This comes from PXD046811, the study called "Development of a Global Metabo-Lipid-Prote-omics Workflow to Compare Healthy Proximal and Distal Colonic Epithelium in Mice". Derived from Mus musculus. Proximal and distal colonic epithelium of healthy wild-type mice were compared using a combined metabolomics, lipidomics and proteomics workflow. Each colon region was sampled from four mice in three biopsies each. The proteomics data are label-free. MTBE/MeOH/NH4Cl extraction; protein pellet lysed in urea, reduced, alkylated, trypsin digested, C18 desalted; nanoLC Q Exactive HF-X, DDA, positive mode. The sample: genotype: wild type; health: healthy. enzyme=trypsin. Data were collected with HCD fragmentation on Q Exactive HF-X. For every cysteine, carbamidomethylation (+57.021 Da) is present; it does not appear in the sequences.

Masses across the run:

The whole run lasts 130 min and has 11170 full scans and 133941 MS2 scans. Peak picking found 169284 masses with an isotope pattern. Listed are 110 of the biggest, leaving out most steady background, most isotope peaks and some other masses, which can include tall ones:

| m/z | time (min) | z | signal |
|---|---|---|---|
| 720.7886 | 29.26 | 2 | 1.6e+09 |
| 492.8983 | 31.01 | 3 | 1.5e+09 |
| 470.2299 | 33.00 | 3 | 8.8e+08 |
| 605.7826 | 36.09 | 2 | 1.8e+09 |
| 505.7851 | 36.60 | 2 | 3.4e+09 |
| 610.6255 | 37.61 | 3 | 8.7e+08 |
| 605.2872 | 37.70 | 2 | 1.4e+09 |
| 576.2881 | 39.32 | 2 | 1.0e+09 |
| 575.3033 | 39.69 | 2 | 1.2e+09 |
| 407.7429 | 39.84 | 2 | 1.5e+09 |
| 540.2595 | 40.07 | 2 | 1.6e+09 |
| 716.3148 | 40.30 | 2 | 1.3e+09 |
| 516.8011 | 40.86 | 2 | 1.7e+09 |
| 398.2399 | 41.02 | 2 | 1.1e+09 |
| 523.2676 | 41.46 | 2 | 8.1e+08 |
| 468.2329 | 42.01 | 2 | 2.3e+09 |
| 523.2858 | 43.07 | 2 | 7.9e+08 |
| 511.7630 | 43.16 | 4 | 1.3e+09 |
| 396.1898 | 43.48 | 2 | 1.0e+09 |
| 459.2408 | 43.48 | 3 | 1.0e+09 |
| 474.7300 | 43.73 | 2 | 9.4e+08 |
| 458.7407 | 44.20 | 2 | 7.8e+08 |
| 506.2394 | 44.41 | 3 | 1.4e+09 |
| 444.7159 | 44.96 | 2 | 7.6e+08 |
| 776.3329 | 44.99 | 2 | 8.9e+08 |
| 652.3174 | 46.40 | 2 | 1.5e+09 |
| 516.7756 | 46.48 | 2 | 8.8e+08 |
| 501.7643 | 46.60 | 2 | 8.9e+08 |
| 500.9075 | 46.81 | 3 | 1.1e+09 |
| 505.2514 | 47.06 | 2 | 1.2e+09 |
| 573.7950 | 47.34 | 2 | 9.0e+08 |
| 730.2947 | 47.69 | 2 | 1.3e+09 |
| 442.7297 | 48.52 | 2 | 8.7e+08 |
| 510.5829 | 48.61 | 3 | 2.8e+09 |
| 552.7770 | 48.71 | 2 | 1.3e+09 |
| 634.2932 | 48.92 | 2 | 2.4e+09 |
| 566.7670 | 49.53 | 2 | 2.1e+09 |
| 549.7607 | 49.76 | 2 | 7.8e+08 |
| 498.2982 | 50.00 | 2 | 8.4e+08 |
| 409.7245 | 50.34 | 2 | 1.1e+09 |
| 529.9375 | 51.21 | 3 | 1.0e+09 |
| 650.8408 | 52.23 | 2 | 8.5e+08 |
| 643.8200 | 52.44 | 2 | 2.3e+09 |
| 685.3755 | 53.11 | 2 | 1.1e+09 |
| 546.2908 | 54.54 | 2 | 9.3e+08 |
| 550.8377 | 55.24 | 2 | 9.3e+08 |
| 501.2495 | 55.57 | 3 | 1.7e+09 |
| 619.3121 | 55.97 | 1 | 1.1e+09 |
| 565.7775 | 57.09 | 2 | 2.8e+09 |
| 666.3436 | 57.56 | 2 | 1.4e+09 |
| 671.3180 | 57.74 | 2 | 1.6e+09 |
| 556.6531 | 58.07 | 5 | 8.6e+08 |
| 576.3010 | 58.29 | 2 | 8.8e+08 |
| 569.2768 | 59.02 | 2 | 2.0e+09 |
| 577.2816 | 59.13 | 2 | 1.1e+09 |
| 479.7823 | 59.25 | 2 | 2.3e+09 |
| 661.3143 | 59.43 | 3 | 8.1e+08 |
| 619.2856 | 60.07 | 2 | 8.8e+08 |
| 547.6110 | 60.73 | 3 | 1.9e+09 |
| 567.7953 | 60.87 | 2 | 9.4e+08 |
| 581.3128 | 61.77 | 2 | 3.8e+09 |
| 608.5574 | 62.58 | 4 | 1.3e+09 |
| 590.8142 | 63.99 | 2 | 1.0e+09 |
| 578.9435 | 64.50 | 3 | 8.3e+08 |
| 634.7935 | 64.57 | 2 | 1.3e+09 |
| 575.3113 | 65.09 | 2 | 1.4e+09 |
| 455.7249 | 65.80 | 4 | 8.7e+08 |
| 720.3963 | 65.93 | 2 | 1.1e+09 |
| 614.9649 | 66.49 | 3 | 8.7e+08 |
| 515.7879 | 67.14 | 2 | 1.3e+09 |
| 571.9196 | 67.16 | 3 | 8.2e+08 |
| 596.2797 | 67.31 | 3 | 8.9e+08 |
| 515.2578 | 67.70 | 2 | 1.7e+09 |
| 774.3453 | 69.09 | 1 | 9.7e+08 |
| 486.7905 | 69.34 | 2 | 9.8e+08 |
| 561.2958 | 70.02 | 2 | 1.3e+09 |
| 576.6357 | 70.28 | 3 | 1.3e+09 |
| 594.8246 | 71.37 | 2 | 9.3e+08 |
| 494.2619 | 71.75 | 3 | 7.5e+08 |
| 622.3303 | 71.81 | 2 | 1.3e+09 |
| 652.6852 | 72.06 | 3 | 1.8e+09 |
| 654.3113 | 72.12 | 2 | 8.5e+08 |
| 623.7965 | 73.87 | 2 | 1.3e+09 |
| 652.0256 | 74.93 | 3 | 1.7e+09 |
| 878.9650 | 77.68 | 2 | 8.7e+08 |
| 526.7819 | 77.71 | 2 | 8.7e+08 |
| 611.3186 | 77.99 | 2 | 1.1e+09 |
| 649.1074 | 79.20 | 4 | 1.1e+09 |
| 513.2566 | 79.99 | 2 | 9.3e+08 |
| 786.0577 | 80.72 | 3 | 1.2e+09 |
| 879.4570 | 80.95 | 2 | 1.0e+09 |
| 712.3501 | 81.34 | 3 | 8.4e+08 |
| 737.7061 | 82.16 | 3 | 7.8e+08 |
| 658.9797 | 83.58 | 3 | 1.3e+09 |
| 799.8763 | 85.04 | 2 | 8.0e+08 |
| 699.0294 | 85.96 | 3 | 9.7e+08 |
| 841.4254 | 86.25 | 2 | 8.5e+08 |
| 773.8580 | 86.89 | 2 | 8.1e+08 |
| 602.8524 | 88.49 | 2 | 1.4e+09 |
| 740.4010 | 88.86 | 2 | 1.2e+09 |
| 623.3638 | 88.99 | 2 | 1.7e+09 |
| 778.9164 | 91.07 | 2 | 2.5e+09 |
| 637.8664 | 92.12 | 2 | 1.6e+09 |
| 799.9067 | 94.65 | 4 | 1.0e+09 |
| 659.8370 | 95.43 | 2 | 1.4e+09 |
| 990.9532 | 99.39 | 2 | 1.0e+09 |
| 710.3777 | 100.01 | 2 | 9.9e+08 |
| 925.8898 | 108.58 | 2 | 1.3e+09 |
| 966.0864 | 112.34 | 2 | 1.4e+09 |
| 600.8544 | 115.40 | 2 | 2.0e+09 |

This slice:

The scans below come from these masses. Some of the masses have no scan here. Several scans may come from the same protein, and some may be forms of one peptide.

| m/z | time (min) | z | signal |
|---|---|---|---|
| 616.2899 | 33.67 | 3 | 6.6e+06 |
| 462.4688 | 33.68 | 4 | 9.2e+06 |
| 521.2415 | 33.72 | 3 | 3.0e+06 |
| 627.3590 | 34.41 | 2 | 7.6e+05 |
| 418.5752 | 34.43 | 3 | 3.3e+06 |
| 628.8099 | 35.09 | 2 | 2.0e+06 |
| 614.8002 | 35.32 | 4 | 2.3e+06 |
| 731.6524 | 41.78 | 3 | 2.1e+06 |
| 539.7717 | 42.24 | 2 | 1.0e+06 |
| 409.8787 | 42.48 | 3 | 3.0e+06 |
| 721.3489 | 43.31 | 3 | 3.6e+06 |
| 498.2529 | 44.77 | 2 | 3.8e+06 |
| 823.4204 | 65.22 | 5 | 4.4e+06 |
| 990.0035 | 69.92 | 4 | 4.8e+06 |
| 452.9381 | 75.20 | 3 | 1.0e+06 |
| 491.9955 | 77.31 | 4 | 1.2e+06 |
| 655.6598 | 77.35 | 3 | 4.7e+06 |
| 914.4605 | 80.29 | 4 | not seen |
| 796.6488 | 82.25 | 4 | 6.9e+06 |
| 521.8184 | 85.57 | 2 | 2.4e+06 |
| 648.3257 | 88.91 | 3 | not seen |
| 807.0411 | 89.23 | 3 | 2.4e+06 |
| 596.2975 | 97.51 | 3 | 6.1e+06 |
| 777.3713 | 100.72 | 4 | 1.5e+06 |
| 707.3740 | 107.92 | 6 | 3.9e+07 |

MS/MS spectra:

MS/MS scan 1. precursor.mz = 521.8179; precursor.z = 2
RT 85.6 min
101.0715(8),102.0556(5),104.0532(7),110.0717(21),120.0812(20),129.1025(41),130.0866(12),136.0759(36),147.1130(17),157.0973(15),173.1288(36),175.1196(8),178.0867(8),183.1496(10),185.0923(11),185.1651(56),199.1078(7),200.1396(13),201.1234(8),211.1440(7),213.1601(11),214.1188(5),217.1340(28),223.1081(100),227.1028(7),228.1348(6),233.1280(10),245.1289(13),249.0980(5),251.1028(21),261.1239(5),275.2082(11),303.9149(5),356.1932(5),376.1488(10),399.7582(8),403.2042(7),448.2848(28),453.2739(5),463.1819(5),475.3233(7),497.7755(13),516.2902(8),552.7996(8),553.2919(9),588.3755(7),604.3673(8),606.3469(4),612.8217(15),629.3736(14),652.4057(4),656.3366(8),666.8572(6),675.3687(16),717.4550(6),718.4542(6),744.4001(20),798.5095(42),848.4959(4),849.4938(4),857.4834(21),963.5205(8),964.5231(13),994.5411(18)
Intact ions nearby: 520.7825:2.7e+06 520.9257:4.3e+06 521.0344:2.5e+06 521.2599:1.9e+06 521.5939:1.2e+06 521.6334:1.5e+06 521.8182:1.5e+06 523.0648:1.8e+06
Explained peaks:
y1	147.1130
y5	588.3755
y7	798.5095
y7(2+)	399.7582
y8(2+)	448.2848
b2	245.1289
y1-18	129.1025
y1-17	130.0866
a2	217.1340
immonium Q	101.0715
immonium F	120.0812
ID: FPPITLQVK
Confidence: good
Looks chimeric with: LVNLQHLDLLNNR, 3+, precursor 521.30. Ions: y1 175.1196, b2 213.1601, y3 403.2042, y4 516.2902, y5 629.3736, y6 744.4001, y7 857.4834, y8 994.5411

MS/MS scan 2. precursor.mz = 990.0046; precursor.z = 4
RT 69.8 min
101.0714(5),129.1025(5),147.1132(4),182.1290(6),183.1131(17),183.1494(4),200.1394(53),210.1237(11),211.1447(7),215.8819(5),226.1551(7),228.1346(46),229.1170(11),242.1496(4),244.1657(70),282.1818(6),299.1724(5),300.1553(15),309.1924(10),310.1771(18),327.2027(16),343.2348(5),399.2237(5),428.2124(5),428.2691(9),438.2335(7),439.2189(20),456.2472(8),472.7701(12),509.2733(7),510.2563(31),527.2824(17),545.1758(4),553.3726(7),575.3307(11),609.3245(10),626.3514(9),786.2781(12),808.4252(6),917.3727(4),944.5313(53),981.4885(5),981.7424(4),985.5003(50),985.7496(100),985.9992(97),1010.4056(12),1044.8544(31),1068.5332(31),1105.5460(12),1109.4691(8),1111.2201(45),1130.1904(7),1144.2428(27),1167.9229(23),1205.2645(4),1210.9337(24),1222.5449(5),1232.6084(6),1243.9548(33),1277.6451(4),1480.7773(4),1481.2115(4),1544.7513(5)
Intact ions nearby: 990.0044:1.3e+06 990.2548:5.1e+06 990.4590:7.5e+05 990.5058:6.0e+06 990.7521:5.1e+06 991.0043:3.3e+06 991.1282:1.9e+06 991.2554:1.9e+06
Explained peaks:
y1	147.1132
y2	244.1657
y3	343.2348
y5	553.3726
y28(3+)	1044.8544
y29(3+)	1068.5332
y30(3+)	1111.2201
y31(3+)	1144.2428
y32(3+)	1167.9229
y33(3+)	1210.9337
y34(3+)	1243.9548
b2	228.1346
b3	327.2027
b4	456.2472
b5	527.2824
b6	626.3514
y1-18	129.1025
y2-18	226.1551
b2-18	210.1237
b3-18	309.1924
b3-17	310.1771
b4-18	438.2335
b4-17	439.2189
b5-18	509.2733
b5-17	510.2563
b6-17	609.3245
b8-17	808.4252
a1	101.0714
a2	200.1394
precursor-18(4+)	985.5003
precursor-17(4+)	985.7496
int PL-28	183.1494
int PL	211.1447
int VE	229.1170
int AVQ	299.1724
int VEA	300.1553
int VVEA	399.2237
int EAVQ	428.2124
precursor-17(4+) iso1	985.9992
ID: QVVEAVQAPVQERPEAEEERDSLGPEQTSSQPLVPK
Confidence: good

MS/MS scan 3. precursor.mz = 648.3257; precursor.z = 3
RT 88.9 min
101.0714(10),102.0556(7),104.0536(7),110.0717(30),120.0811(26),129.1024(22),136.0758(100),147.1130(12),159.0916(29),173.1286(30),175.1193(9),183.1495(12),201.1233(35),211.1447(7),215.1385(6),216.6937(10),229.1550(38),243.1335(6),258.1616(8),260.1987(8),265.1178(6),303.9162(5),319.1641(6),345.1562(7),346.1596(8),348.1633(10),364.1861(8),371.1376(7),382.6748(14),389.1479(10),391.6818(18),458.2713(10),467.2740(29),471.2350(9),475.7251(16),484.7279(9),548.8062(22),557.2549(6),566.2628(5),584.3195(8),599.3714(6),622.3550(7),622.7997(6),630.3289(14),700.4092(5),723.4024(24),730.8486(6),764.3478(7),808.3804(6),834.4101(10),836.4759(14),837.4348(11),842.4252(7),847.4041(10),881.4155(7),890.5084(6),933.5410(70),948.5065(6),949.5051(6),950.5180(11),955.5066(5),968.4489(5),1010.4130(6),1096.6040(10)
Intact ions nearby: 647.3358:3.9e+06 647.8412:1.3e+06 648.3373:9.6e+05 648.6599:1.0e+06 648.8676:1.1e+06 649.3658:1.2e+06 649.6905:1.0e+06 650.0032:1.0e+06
Explained peaks:
y2	229.1550
b6(2+)	348.1633
b7(2+)	391.6818
b8	881.4155
b9	968.4489
b9(2+)	484.7279
b10(2+)	566.2628
b11(2+)	622.7997
b14(2+)	808.3804
y2-18	211.1447
y15-18(2+)	834.4101
b7-18	764.3478
b7-18(2+)	382.6748
b9-18(2+)	475.7251
b10-18(2+)	557.2549
b13-18(2+)	730.8486
int FSHV	471.2350
immonium E	102.0556
immonium H	110.0717
immonium F	120.0811
immonium Y	136.0758
ID: RTHNGESVSYLFSHVPL
Confidence: good
Looks chimeric with: SLYPLTFTQVK, 2+, precursor 648.87. Ions: y1 147.1130, b2 201.1233, b3 364.1861, y5 622.3550, y6 723.4024, y8 933.5410, y9 1096.6040

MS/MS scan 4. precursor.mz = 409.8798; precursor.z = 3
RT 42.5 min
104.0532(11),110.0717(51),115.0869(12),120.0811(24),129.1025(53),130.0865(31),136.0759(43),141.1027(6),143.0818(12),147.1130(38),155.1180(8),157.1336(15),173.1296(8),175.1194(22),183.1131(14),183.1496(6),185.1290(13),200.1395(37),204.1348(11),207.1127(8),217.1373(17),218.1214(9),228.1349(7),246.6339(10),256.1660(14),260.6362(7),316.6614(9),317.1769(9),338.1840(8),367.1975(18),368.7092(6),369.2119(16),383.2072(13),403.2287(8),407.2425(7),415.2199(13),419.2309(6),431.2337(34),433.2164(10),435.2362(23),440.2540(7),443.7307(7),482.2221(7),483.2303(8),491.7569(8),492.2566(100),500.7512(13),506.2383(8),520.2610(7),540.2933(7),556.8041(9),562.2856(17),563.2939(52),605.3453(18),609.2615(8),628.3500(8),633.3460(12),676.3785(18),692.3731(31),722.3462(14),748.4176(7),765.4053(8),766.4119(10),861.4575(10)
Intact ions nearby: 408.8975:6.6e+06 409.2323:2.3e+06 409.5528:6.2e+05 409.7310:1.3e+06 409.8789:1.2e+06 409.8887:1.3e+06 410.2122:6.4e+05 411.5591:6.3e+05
Explained peaks:
y1	175.1194
y2	338.1840
y3	435.2362
y3(2+)	218.1214
y4	492.2566
y4(2+)	246.6339
y5	605.3453
y6	692.3731
y7(2+)	415.2199
y8(2+)	443.7307
y9(2+)	500.7512
b2	228.1349
a2	200.1395
immonium H	110.0717
immonium Y	136.0759
ID: NLNGHSIGPYR
Confidence: firm
Looks chimeric with: HRPELIDYGK, 3+, precursor 409.89. Ions: y1 147.1130, y2 204.1348, y3 367.1975, y4 482.2221, b4 520.2610, b5 633.3460, b7 861.4575

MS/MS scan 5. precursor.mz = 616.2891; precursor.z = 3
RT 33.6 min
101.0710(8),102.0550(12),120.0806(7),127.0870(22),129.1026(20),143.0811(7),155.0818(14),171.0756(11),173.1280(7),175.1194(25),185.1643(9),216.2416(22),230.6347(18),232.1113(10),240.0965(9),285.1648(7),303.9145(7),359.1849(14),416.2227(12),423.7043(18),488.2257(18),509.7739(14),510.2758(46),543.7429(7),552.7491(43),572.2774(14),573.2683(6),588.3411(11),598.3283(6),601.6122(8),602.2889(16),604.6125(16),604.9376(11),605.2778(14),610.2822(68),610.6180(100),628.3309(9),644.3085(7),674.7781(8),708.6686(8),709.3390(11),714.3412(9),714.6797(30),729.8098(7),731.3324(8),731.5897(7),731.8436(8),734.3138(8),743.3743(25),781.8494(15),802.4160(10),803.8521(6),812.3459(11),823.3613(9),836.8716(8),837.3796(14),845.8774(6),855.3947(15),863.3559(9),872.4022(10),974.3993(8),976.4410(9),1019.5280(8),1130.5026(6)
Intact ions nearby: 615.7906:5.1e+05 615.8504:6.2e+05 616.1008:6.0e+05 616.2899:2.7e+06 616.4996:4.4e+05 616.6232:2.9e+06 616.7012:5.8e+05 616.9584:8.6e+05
Explained peaks:
y1	175.1194
y3(2+)	230.6347
y5(2+)	359.1849
y6(2+)	423.7043
y7(2+)	488.2257
y8(2+)	552.7491
y10(2+)	674.7781
y11(2+)	731.3324
y12(2+)	781.8494
b2	285.1648
b5	628.3309
b6	743.3743
b7	872.4022
b9	1130.5026
b13(2+)	836.8716
y4-17	572.2774
y8-18(2+)	543.7429
b7-17	855.3947
a1	101.0710
precursor-18(3+)	610.2822
precursor-17(3+)	610.6180
immonium E	102.0550
b13(2+) iso1	837.3796
ID: QRTLEDEEEQERER
Confidence: firm

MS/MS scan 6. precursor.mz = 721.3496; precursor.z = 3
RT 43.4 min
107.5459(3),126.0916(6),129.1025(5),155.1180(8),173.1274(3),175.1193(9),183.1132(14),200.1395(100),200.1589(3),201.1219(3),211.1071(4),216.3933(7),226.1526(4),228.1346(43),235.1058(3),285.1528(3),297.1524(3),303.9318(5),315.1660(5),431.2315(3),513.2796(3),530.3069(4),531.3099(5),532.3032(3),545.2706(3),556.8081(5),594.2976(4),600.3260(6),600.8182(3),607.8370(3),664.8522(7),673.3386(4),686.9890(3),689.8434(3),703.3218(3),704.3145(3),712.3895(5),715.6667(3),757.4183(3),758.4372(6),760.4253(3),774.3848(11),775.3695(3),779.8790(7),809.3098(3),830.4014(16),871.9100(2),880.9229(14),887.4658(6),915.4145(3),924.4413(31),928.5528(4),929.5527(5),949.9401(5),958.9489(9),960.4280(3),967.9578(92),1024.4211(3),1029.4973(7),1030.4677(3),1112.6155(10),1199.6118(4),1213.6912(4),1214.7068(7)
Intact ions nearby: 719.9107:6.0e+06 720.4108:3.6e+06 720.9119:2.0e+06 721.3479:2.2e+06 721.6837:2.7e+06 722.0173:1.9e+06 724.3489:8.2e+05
Explained peaks:
y1	175.1193
y4	431.2315
y5	545.2706
y6	673.3386
y7	774.3848
y8	887.4658
y10	1112.6155
y10(2+)	556.8081
y11(2+)	600.3260
y12(2+)	664.8522
y14(2+)	779.8790
y15(2+)	830.4014
y16(2+)	880.9229
y17(2+)	924.4413
y18(2+)	967.9578
b2	228.1346
b3	315.1660
y16-18(2+)	871.9100
y18-18(2+)	958.9489
b2-17	211.1071
b3-18	297.1524
a2	200.1395
precursor-17(3+)	715.6667
int LS-28	173.1274
int LS-18	183.1132
int LS	201.1219
int PK	226.1526
ID: NLSSTTDDESPKLTQNGAQR
Confidence: firm

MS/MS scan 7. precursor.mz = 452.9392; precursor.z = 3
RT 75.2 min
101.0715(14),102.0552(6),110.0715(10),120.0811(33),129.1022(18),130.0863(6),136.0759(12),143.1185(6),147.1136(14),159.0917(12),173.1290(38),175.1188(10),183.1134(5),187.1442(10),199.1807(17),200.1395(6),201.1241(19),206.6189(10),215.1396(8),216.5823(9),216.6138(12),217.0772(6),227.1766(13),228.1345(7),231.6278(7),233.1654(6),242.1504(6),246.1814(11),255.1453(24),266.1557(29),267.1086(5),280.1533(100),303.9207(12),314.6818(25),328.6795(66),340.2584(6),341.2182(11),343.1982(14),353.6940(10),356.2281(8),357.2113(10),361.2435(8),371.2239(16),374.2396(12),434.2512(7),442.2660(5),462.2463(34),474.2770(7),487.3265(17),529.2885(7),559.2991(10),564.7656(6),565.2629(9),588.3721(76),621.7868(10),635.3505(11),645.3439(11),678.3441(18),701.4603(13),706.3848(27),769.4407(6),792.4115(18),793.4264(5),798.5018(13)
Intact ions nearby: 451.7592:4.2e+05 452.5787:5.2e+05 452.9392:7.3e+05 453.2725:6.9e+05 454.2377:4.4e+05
Against scan 1, this peptide measures about 314.17 Da heavier. Recurring here: that scan's y1, y5 and y7. Moved by the same mass: that scan's b2 to 559.2991 (b5 here).
Explained peaks:
y1	147.1136
y2	246.1814
y3	374.2396
y4	487.3265
y5	588.3721
y6	701.4603
y7	798.5018
b4	462.2463
b4(2+)	231.6278
b5	559.2991
b5(2+)	280.1533
b6(2+)	328.6795
b7	769.4407
y1-18	129.1022
y1-17	130.0863
y3-18	356.2281
y3-17	357.2113
a4	434.2512
int IT-28	187.1442
int QV-28	200.1395
int IT	215.1396
int QV	228.1345
int LQ	242.1504
int LQV	341.2182
int TLQ	343.1982
int TLQV	442.2660
immonium Q	101.0715
immonium F	120.0811
ID: ASRFPPITLQVK
Confidence: firm

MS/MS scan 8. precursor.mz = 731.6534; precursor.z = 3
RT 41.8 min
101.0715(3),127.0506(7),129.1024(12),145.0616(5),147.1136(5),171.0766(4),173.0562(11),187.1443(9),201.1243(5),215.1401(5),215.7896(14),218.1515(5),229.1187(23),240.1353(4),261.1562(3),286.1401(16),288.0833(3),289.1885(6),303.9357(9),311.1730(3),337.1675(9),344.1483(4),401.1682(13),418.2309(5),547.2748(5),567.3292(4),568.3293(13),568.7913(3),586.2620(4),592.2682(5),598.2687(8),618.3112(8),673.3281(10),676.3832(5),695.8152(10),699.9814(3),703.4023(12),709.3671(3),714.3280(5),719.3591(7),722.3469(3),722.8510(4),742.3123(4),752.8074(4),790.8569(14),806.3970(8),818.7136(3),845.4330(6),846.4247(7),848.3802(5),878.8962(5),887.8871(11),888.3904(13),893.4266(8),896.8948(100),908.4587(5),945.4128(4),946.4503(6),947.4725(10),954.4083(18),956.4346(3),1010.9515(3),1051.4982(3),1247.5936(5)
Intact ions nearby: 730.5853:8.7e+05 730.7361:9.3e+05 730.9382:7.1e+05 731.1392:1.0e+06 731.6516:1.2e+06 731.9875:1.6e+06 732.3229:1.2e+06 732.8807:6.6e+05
Explained peaks:
y1	147.1136
y2	218.1515
y3	289.1885
y4	418.2309
y5	547.2748
y6	618.3112
y7	719.3591
y8	806.3970
y9	893.4266
y11	1051.4982
y15(2+)	790.8569
y16(2+)	848.3802
y17(2+)	896.8948
y18(2+)	954.4083
y19(2+)	1010.9515
b2	173.0562
b3	286.1401
b4	401.1682
y1-18	129.1024
y2-17	201.1243
y17-18(2+)	887.8871
y17-17(2+)	888.3904
y18-18(2+)	945.4128
a2	145.0616
int DL	229.1187
int DLD	344.1483
ID: GDLDPDDREEGTSSTAEEAAK
Confidence: firm

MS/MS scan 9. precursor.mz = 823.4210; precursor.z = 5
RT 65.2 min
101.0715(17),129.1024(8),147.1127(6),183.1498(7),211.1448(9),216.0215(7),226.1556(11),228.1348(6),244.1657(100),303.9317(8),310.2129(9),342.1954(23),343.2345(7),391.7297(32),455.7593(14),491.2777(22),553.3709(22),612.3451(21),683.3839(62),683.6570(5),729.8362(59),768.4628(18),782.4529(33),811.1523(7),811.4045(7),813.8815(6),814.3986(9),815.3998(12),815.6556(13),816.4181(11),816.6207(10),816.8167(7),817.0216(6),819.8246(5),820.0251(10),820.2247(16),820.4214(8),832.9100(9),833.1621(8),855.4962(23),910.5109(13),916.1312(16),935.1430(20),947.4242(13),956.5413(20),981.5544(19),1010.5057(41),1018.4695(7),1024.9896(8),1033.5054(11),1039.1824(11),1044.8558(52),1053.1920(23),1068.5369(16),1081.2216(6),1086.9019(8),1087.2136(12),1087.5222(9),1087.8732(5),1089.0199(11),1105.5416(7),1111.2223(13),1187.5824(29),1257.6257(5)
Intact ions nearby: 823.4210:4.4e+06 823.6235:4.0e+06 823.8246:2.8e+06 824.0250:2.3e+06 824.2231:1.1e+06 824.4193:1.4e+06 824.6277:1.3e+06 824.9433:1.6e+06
Compared with scan 2, the neutral mass is about 156.08 Da heavier. The peaks in common include that scan's y1, y2, y3, y5, y28(3+), y29(3+) and y30(3+).
Explained peaks:
y1	147.1127
y2	244.1657
y3	343.2345
y5	553.3709
y7	768.4628
y8	855.4962
y9	956.5413
y28(3+)	1044.8558
y29(3+)	1068.5369
y30(3+)	1111.2223
b5	612.3451
b6	683.3839
b6(2+)	342.1954
b7	782.4529
b7(2+)	391.7297
b8	910.5109
b8(2+)	455.7593
b9	981.5544
b9(2+)	491.2777
b24(3+)	916.1312
b25(3+)	935.1430
b27(3+)	1010.5057
b28(3+)	1053.1920
b32(3+)	1187.5824
b34(3+)	1257.6257
y1-18	129.1024
y2-18	226.1556
precursor-18(5+)	819.8246
precursor-17(5+)	820.0251
int PL-28	183.1498
int PL	211.1448
int QV	228.1348
int PLV	310.2129
immonium Q	101.0715
precursor-17(5+) iso1	820.2247
precursor-17(5+) iso2	820.4214
ID: RQVVEAVQAPVQERPEAEEERDSLGPEQTSSQPLVPK
Confidence: good

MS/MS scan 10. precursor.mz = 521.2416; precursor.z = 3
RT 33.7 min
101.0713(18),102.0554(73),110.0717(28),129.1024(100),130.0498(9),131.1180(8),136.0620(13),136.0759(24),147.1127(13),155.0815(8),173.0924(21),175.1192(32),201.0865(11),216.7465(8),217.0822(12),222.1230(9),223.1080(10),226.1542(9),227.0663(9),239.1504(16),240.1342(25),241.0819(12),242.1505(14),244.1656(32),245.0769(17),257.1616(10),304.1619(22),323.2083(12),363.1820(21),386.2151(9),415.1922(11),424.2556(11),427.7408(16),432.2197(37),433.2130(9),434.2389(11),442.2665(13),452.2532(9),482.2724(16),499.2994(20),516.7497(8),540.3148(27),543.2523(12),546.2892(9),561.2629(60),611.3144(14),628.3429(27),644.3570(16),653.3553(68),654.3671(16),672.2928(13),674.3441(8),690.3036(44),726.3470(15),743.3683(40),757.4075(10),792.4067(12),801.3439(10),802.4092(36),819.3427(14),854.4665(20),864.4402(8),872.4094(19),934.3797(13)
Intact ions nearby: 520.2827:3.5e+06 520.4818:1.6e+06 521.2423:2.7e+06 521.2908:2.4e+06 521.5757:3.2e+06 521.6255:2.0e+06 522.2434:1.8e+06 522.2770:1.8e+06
Compared with scan 5, this peptide measures about 285.14 Da lighter. Shared peaks include that scan's b5, b6, b7 and y1.
Explained peaks:
y1	175.1192
y2	304.1619
y3	432.2197
y4	561.2629
y5	690.3036
y6	819.3427
y7	934.3797
b3	386.2151
b4	499.2994
b5	628.3429
b6	743.3683
b7	872.4094
y3-17	415.1922
y4-18	543.2523
y5-18	672.2928
y6-18	801.3439
b4-17	482.2724
b5-17	611.3144
b6-17	726.3470
b6-18(2+)	363.1820
a1	101.0713
immonium E	102.0554
ID: QRTLEDEEEQER
Confidence: firm

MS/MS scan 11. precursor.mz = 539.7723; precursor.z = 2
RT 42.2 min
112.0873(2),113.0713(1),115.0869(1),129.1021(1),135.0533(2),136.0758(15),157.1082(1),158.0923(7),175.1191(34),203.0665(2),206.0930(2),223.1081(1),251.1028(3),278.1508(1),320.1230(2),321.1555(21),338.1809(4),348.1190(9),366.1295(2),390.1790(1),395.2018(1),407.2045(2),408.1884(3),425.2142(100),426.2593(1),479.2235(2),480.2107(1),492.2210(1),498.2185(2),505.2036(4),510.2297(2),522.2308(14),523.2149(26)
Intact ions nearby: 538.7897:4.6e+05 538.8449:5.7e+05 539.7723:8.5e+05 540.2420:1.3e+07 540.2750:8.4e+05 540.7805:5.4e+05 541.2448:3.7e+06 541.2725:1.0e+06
Explained peaks: none made
ID: none found

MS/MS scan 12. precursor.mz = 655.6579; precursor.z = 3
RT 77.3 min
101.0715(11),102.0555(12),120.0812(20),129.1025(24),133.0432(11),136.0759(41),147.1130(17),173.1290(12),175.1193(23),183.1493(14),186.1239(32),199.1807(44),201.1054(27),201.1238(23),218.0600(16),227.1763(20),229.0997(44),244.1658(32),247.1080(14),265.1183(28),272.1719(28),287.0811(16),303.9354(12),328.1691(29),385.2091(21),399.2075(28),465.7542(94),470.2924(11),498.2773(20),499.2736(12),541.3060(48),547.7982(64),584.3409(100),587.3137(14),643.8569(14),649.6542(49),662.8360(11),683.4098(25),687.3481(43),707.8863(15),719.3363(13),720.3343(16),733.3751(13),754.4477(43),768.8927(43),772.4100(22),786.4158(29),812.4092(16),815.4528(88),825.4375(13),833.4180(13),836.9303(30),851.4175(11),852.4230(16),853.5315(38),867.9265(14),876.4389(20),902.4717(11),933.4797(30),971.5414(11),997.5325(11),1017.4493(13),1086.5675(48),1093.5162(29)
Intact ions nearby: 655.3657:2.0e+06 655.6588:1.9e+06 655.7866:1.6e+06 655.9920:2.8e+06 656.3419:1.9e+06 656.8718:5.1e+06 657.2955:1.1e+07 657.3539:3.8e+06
Explained peaks:
y1	175.1193
y7(2+)	465.7542
y9(2+)	587.3137
y10(2+)	643.8569
y11(2+)	707.8863
y12(2+)	772.4100
y13(2+)	836.9303
b8-18	1017.4493
a1	102.0555
a2	265.1183
precursor-18(3+)	649.6542
immonium Q	101.0715
immonium Y	136.0759
ID: EYEEQIKDLRDELER
Confidence: firm
Looks chimeric with: GCCFVTFYTR, 2+, precursor 655.79. Ions: b2 218.0600, y5 687.3481, y6 786.4158, y7 933.4797, y8 1093.5162

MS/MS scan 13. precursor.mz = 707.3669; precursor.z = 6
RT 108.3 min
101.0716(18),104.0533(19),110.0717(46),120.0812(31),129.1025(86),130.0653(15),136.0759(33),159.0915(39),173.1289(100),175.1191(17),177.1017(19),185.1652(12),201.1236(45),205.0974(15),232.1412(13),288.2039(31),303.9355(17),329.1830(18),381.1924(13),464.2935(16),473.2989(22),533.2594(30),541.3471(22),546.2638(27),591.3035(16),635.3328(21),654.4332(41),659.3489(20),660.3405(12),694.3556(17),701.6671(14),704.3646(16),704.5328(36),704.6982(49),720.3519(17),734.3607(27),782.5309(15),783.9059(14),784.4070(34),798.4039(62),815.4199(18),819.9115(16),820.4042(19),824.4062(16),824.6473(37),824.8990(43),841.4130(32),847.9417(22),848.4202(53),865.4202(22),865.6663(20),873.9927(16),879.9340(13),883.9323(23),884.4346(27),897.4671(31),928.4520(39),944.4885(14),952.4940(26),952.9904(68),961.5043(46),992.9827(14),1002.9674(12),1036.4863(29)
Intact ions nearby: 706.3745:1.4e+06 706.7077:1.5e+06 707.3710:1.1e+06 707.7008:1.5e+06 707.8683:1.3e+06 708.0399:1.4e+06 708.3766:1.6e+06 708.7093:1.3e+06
Explained peaks: none made
ID: not identified

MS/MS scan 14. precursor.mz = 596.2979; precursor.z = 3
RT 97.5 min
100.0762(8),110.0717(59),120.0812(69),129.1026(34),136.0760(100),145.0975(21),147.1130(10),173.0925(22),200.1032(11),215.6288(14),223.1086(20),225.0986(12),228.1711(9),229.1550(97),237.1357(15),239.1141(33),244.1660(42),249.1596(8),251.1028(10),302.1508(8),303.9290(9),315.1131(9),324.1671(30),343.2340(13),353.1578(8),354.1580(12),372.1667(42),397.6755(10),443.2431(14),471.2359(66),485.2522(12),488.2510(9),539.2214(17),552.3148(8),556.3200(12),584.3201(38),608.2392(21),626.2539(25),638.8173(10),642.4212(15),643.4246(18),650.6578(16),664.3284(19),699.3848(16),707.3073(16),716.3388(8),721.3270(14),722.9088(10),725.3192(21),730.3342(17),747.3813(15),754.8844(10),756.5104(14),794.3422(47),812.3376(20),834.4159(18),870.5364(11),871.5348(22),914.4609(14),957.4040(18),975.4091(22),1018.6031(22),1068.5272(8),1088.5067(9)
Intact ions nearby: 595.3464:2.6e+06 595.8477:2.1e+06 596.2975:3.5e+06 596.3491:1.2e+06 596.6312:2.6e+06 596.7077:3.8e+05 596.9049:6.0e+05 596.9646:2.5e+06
Compared with scan 3, the neutral mass is about 156.08 Da lighter. The peaks in common include that scan's y2. Moved by the same mass, divided by the ion's charge: that scan's b8 to 725.3192 (b7 here), b14(2+) to 730.3342 (b13(2+) here).
Explained peaks:
y2	229.1550
y5	552.3148
y6	699.3848
b2	239.1141
b3	353.1578
b5	539.2214
b6	626.2539
b7	725.3192
b9	975.4091
b10	1088.5067
b13(2+)	730.3342
y15-18(2+)	834.4159
b6-18	608.2392
b7-18	707.3073
b7-18(2+)	354.1580
b8-18	794.3422
b8-18(2+)	397.6755
b9-18	957.4040
b13-18(2+)	721.3270
int SY-28	223.1086
int SH	225.0986
int HV	237.1357
int SY	251.1028
int SHV	324.1671
int FSH	372.1667
int FSHV	471.2359
int LFSH	485.2522
immonium H	110.0717
immonium F	120.0812
immonium Y	136.0760
ID: THNGESVSYLFSHVPL
Confidence: firm

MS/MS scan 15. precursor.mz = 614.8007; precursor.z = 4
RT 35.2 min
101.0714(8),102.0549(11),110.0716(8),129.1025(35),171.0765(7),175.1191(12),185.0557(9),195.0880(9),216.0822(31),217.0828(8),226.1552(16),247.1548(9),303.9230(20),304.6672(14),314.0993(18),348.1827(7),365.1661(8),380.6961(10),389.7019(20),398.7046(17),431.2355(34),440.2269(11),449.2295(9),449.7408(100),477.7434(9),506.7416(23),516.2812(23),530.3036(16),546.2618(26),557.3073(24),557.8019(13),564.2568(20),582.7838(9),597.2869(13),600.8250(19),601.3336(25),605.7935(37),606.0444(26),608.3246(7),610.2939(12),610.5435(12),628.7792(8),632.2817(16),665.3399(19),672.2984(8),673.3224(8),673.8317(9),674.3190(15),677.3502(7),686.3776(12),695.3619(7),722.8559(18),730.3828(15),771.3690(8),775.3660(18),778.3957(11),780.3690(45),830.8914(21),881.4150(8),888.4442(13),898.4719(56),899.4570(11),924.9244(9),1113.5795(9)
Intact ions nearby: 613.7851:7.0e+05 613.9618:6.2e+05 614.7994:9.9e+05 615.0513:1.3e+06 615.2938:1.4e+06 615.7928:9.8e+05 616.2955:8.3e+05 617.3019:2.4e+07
Explained peaks:
y1	175.1191
y4	431.2355
y5	546.2618
y6	674.3190
y7	775.3660
y8	888.4442
y10(2+)	557.3073
y11(2+)	600.8250
y12(2+)	665.3399
y13(2+)	722.8559
y14(2+)	780.3690
y15(2+)	830.8914
y16(2+)	881.4150
y17(2+)	924.9244
b5	608.3246
b5(2+)	304.6672
b6	695.3619
b6(2+)	348.1827
b7(2+)	398.7046
b8(2+)	449.2295
b9(2+)	506.7416
b10(2+)	564.2568
b11(2+)	628.7792
b12(2+)	672.2984
y14-18(2+)	771.3690
b6-18	677.3502
b7-18	778.3957
b7-18(2+)	389.7019
b8-18(2+)	440.2269
precursor-18(4+)	610.2939
precursor-17(4+)	610.5435
int TD	217.0828
int PK	226.1552
immonium Q	101.0714
immonium E	102.0549
immonium H	110.0716
ID: HRNLSSTTDDESPKLTQN[Deamidated]GAQR
Confidence: firm

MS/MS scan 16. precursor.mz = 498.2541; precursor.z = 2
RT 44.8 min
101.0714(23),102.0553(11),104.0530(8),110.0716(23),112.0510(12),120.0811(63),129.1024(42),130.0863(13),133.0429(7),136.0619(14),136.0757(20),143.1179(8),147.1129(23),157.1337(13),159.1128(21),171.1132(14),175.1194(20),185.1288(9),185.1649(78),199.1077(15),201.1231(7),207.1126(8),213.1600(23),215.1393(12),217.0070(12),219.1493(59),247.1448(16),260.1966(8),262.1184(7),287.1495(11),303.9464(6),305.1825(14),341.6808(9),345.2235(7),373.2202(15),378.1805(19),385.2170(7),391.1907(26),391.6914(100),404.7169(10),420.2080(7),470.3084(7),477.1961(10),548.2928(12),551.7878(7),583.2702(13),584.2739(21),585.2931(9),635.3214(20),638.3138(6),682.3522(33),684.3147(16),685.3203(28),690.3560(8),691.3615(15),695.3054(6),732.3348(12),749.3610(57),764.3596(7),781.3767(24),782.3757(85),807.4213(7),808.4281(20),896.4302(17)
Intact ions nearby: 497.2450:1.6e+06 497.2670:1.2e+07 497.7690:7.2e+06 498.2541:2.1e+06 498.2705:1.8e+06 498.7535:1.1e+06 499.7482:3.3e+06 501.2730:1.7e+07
Explained peaks:
y1	147.1129
y3	378.1805
y6	635.3214
y7	749.3610
y8	896.4302
b2	247.1448
y1-18	129.1024
y1-17	130.0863
y2-17	201.1231
y7-17	732.3348
a2	219.1493
immonium F	120.0811
immonium C(cam)	133.0429
ID: VFNSGICAK
Confidence: firm

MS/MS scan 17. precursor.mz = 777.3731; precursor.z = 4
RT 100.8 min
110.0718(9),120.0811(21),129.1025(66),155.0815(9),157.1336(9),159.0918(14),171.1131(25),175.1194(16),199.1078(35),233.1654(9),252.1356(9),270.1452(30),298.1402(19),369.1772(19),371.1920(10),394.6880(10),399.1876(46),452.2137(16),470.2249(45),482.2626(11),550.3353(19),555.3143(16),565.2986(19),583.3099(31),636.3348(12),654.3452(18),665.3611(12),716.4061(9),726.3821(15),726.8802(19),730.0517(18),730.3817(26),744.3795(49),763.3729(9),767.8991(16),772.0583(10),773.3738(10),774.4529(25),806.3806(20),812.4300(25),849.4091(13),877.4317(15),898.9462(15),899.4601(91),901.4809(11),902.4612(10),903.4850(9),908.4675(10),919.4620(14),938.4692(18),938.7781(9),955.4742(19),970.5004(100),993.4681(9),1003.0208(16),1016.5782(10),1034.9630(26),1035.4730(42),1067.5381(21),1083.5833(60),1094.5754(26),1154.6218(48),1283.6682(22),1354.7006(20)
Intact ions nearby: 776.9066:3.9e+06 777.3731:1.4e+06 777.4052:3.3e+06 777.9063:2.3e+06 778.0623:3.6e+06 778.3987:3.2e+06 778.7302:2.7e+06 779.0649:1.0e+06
Explained peaks:
y1	175.1194
y17(2+)	1034.9630
b7	908.4675
immonium W	159.0918
y17(2+) iso1	1035.4730
ID: KYVMSWIKPGMTMIEICEKLEDCSR isolated at M+2
Confidence: tentative

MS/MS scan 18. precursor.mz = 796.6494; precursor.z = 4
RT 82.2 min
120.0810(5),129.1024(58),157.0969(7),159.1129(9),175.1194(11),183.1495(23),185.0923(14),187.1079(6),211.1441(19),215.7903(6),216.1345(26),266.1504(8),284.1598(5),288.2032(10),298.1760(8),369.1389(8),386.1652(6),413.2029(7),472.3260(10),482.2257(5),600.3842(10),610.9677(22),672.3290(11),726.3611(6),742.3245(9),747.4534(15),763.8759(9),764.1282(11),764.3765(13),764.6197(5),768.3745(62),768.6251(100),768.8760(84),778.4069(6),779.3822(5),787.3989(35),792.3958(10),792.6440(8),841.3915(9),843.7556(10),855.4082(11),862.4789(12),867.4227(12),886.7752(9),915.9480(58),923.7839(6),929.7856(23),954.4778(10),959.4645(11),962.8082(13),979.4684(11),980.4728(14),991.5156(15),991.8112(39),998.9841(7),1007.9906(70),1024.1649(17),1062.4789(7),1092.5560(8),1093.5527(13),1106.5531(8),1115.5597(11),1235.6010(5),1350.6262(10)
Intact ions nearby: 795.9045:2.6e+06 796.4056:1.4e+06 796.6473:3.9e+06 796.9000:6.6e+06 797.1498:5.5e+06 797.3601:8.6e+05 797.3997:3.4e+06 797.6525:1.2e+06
Explained peaks:
y1	175.1194
y2	288.2032
y4	472.3260
y5	600.3842
y6	747.4534
y7	862.4789
y8	991.5156
y9	1106.5531
y10	1235.6010
y11	1350.6262
y15(2+)	867.4227
y16(2+)	915.9480
y16(3+)	610.9677
y17(2+)	959.4645
y18(2+)	1007.9906
y18(3+)	672.3290
y20(2+)	1115.5597
y23(3+)	843.7556
y24(3+)	886.7752
y25(3+)	929.7856
y26(3+)	962.8082
y27(3+)	991.8112
y28(3+)	1024.1649
y28(4+)	768.3745
b2	211.1441
b3	298.1760
b7	726.3611
b8	855.4082
b9	954.4778
y18-18(2+)	998.9841
a2	183.1495
precursor-17(4+)	792.3958
int PS-28	157.0969
int SV-28	159.1129
int PS	185.0923
int SV	187.1079
int SK	216.1345
int PPA	266.1504
int PSV	284.1598
int PSVE	413.2029
immonium F	120.0810
y28(4+) iso1	768.6251
y28(4+) iso2	768.8760
precursor-17(4+) iso1	792.6440
ID: LPSVEEAEVSKPSPPASKDEDEDFQAILR
Confidence: firm

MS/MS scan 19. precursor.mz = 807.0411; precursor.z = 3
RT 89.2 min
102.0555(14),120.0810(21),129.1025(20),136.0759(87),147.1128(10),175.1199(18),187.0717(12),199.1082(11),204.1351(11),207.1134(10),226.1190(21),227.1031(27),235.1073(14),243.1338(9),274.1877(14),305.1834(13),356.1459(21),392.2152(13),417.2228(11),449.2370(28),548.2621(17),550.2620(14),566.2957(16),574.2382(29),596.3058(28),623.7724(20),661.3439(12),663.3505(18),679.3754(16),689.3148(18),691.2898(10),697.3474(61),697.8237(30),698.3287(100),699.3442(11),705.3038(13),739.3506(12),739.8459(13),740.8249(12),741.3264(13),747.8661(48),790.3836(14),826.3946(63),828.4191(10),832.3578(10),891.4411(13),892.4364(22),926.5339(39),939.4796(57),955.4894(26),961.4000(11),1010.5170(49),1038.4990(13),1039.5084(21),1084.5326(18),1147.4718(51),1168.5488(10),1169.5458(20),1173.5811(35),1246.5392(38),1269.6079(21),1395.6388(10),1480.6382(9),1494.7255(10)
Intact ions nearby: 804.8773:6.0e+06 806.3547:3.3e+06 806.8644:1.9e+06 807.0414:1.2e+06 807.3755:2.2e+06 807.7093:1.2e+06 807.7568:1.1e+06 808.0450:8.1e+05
Explained peaks:
y1	147.1128
y2	204.1351
y3	305.1834
y4	392.2152
y5	449.2370
y6	596.3058
y7	697.3474
y8	826.3946
y9	939.4796
y10	1010.5170
y11	1173.5811
b8	832.3578
b9	961.4000
b11	1147.4718
b11(2+)	574.2382
b12	1246.5392
b12(2+)	623.7724
b13(2+)	705.3038
b14	1480.6382
b14(2+)	740.8249
y1-18	129.1025
int GE	187.0717
int YA-28	207.1134
int YA	235.1073
int IE	243.1338
immonium E	102.0555
immonium F	120.0810
immonium Y	136.0759
b14(2+) iso1	741.3264
ID: GGEATRMEEGEVYAIETFGSTGK
Confidence: firm
Looks chimeric with: MSPEEFTEIMNQR, 2+, precursor 806.36. Ions: y1 175.1199, y3 417.2228, y4 548.2621, y5 661.3439, y6 790.3836, y7 891.4411, y8 1038.4990

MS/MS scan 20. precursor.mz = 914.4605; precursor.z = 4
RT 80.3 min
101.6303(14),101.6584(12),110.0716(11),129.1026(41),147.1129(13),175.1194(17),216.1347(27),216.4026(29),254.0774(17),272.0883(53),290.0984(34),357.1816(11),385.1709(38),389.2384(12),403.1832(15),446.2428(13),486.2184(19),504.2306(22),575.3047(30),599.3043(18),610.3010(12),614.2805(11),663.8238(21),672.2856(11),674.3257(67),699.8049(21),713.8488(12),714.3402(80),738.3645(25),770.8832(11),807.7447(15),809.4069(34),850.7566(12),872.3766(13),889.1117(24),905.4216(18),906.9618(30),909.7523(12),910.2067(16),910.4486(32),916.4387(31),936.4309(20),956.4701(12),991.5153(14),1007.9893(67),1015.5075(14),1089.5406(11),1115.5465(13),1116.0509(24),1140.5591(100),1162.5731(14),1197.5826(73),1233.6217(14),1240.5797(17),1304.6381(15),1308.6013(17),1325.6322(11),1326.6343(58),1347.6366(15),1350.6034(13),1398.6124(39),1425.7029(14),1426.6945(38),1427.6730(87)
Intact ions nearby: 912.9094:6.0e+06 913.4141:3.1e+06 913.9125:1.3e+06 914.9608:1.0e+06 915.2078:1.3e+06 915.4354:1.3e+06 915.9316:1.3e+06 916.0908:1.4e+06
Relative to scan 18, the neutral mass is about 471.24 Da heavier. Shared peaks include that scan's y1, y8, y11, y18(2+) and y20(2+). Shifted by that mass: that scan's b7 to 1197.5826 (b11 here), b8 to 1326.6343 (b12 here), b9 to 1425.7029 (b13 here).
Explained peaks:
y1	175.1194
y8	991.5153
y11	1350.6034
y18(2+)	1007.9893
y20(2+)	1115.5465
b11	1197.5826
b11(2+)	599.3043
b12	1326.6343
b12(2+)	663.8238
b13	1425.7029
precursor-17(4+)	910.2067
y20(2+) iso1	1116.0509
ID: SVERLPSVEEAEVSKPSPPASKDEDEDFQAILR
Confidence: tentative

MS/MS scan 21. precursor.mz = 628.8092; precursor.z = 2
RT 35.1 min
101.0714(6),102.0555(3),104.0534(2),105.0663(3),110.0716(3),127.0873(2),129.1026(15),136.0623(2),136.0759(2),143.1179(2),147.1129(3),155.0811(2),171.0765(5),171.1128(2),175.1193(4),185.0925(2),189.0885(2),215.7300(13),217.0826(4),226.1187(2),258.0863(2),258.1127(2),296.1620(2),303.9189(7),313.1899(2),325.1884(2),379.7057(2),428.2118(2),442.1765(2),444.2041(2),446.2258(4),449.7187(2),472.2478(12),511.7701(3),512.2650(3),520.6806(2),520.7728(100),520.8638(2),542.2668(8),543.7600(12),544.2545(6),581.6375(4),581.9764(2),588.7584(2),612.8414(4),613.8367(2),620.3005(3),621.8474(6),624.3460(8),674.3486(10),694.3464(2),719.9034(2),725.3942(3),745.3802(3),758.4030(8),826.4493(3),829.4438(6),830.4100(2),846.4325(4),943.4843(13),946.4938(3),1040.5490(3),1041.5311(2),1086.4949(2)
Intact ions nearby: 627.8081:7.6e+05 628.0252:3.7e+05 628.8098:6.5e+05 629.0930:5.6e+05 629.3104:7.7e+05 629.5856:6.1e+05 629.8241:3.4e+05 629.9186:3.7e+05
Explained peaks:
y1	175.1193
y6	674.3486
y7	745.3802
y8	846.4325
y9	943.4843
y9(2+)	472.2478
y10	1040.5490
y10(2+)	520.7728
b2	217.0826
y10-18(2+)	511.7701
y10-17(2+)	512.2650
a2	189.0885
precursor-17(2+)	620.3005
int PPT	296.1620
immonium E	102.0555
ID: TDPPTAPTTAER
Confidence: firm

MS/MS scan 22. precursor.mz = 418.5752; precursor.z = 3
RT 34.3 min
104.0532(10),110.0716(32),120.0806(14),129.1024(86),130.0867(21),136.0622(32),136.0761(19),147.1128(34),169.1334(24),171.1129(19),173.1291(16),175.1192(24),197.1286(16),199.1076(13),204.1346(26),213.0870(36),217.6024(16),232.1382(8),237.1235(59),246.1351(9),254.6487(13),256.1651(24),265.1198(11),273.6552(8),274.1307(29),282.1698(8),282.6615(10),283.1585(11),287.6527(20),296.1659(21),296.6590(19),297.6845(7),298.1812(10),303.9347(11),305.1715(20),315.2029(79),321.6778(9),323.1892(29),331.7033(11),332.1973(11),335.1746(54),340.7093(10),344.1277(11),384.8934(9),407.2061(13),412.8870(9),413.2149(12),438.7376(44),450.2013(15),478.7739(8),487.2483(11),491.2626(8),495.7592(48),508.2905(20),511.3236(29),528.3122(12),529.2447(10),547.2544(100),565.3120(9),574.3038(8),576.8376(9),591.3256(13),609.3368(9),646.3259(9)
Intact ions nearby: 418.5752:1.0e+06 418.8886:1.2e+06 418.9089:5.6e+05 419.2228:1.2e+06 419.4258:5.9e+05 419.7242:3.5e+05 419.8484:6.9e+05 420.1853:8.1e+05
Explained peaks:
y1	147.1128
y3	315.2029
y5	511.3236
y5(2+)	256.1651
y9(2+)	478.7739
y10(2+)	528.3122
y11(2+)	576.8376
y11(3+)	384.8934
b2	199.1076
b6(2+)	321.6778
y1-18	129.1024
y1-17	130.0867
y6-18(2+)	297.6845
a2	171.1129
ID: TPVSEKTPVPAK
Confidence: firm
Looks chimeric with: KEIHTVPDMGK, 3+, precursor 418.89. Ions: y2 204.1346, y3 335.1746, y4 450.2013, b4 508.2905, y5 547.2544, b5 609.3368, y6 646.3259

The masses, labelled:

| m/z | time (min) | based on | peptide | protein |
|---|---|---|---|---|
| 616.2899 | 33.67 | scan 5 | QRTLEDEEEQERER | Lad1 |
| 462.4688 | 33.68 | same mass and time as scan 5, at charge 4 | QRTLEDEEEQERER | Lad1 |
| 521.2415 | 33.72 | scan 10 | QRTLEDEEEQER | Lad1 |
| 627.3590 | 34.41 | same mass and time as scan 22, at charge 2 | TPVSEKTPVPAK | Lad1 |
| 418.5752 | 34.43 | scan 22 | TPVSEKTPVPAK | Lad1 |
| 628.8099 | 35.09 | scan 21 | TDPPTAPTTAER | Tapbpl |
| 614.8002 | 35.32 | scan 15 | HRNLSSTTDDESPKLTQN[Deamidated]GAQR | Lad1 |
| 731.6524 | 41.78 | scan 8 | GDLDPDDREEGTSSTAEEAAK | Metap2 |
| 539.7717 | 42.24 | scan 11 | unlabelled | - |
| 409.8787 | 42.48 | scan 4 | NLNGHSIGPYR | Metap2 |
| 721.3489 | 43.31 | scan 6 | NLSSTTDDESPKLTQNGAQR | Lad1 |
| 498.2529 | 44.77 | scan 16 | VFNSGICAK | Gimap4 |
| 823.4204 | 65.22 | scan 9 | RQVVEAVQAPVQERPEAEEERDSLGPEQTSSQPLVPK | Lad1 |
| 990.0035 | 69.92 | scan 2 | QVVEAVQAPVQERPEAEEERDSLGPEQTSSQPLVPK | Lad1 |
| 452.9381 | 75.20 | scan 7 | ASRFPPITLQVK | Lad1 |
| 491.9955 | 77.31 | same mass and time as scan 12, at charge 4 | EYEEQIKDLRDELER | Gimap4 |
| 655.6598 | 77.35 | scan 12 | EYEEQIKDLRDELER | Gimap4 |
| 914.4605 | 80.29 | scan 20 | SVERLPSVEEAEVSKPSPPASKDEDEDFQAILR (uncertain) | Lad1, if the peptide is right |
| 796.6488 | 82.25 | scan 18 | LPSVEEAEVSKPSPPASKDEDEDFQAILR | Lad1 |
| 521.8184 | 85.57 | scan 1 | FPPITLQVK | Lad1 |
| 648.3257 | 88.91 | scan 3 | RTHNGESVSYLFSHVPL | Prps1 (or a close relative) |
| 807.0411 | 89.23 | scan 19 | GGEATRMEEGEVYAIETFGSTGK | Metap2 |
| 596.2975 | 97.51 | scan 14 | THNGESVSYLFSHVPL | Prps1 (or a close relative) |
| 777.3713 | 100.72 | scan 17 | KYVMSWIKPGMTMIEICEKLEDCSR isolated at M+2 (only a guess) | Metap2, if the peptide is right |
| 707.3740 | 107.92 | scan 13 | unlabelled | - |

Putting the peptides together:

- Scans 1, 2, 5, 6, 7, 9, 10, 15, 18 and 22: 10 peptides of Ladinin-1 (Lad1, P57016). These scans cover residues 17-30, 34-55, 60-88, 97-133, 187-198 and 344-355 of its 528 residues. Scan 20 may belong here too.
- Scans 3 and 14: 2 peptides of Ribose-phosphate pyrophosphokinase 1 (Prps1, Q9D7G0). These scans cover residues 302-318 of its 318 residues. Each could also come from a close relative.
- Scans 4, 8 and 19: 3 peptides of Methionine aminopeptidase 2 (Metap2, O08663). These scans cover residues 16-36, 327-337 and 349-371 of its 478 residues. Scan 17 may belong here too.
- Scans 12 and 16: 2 peptides of GTPase IMAP family member 4 (Gimap4, Q99JY3). These scans cover residues 55-63 and 258-272 of its 328 residues.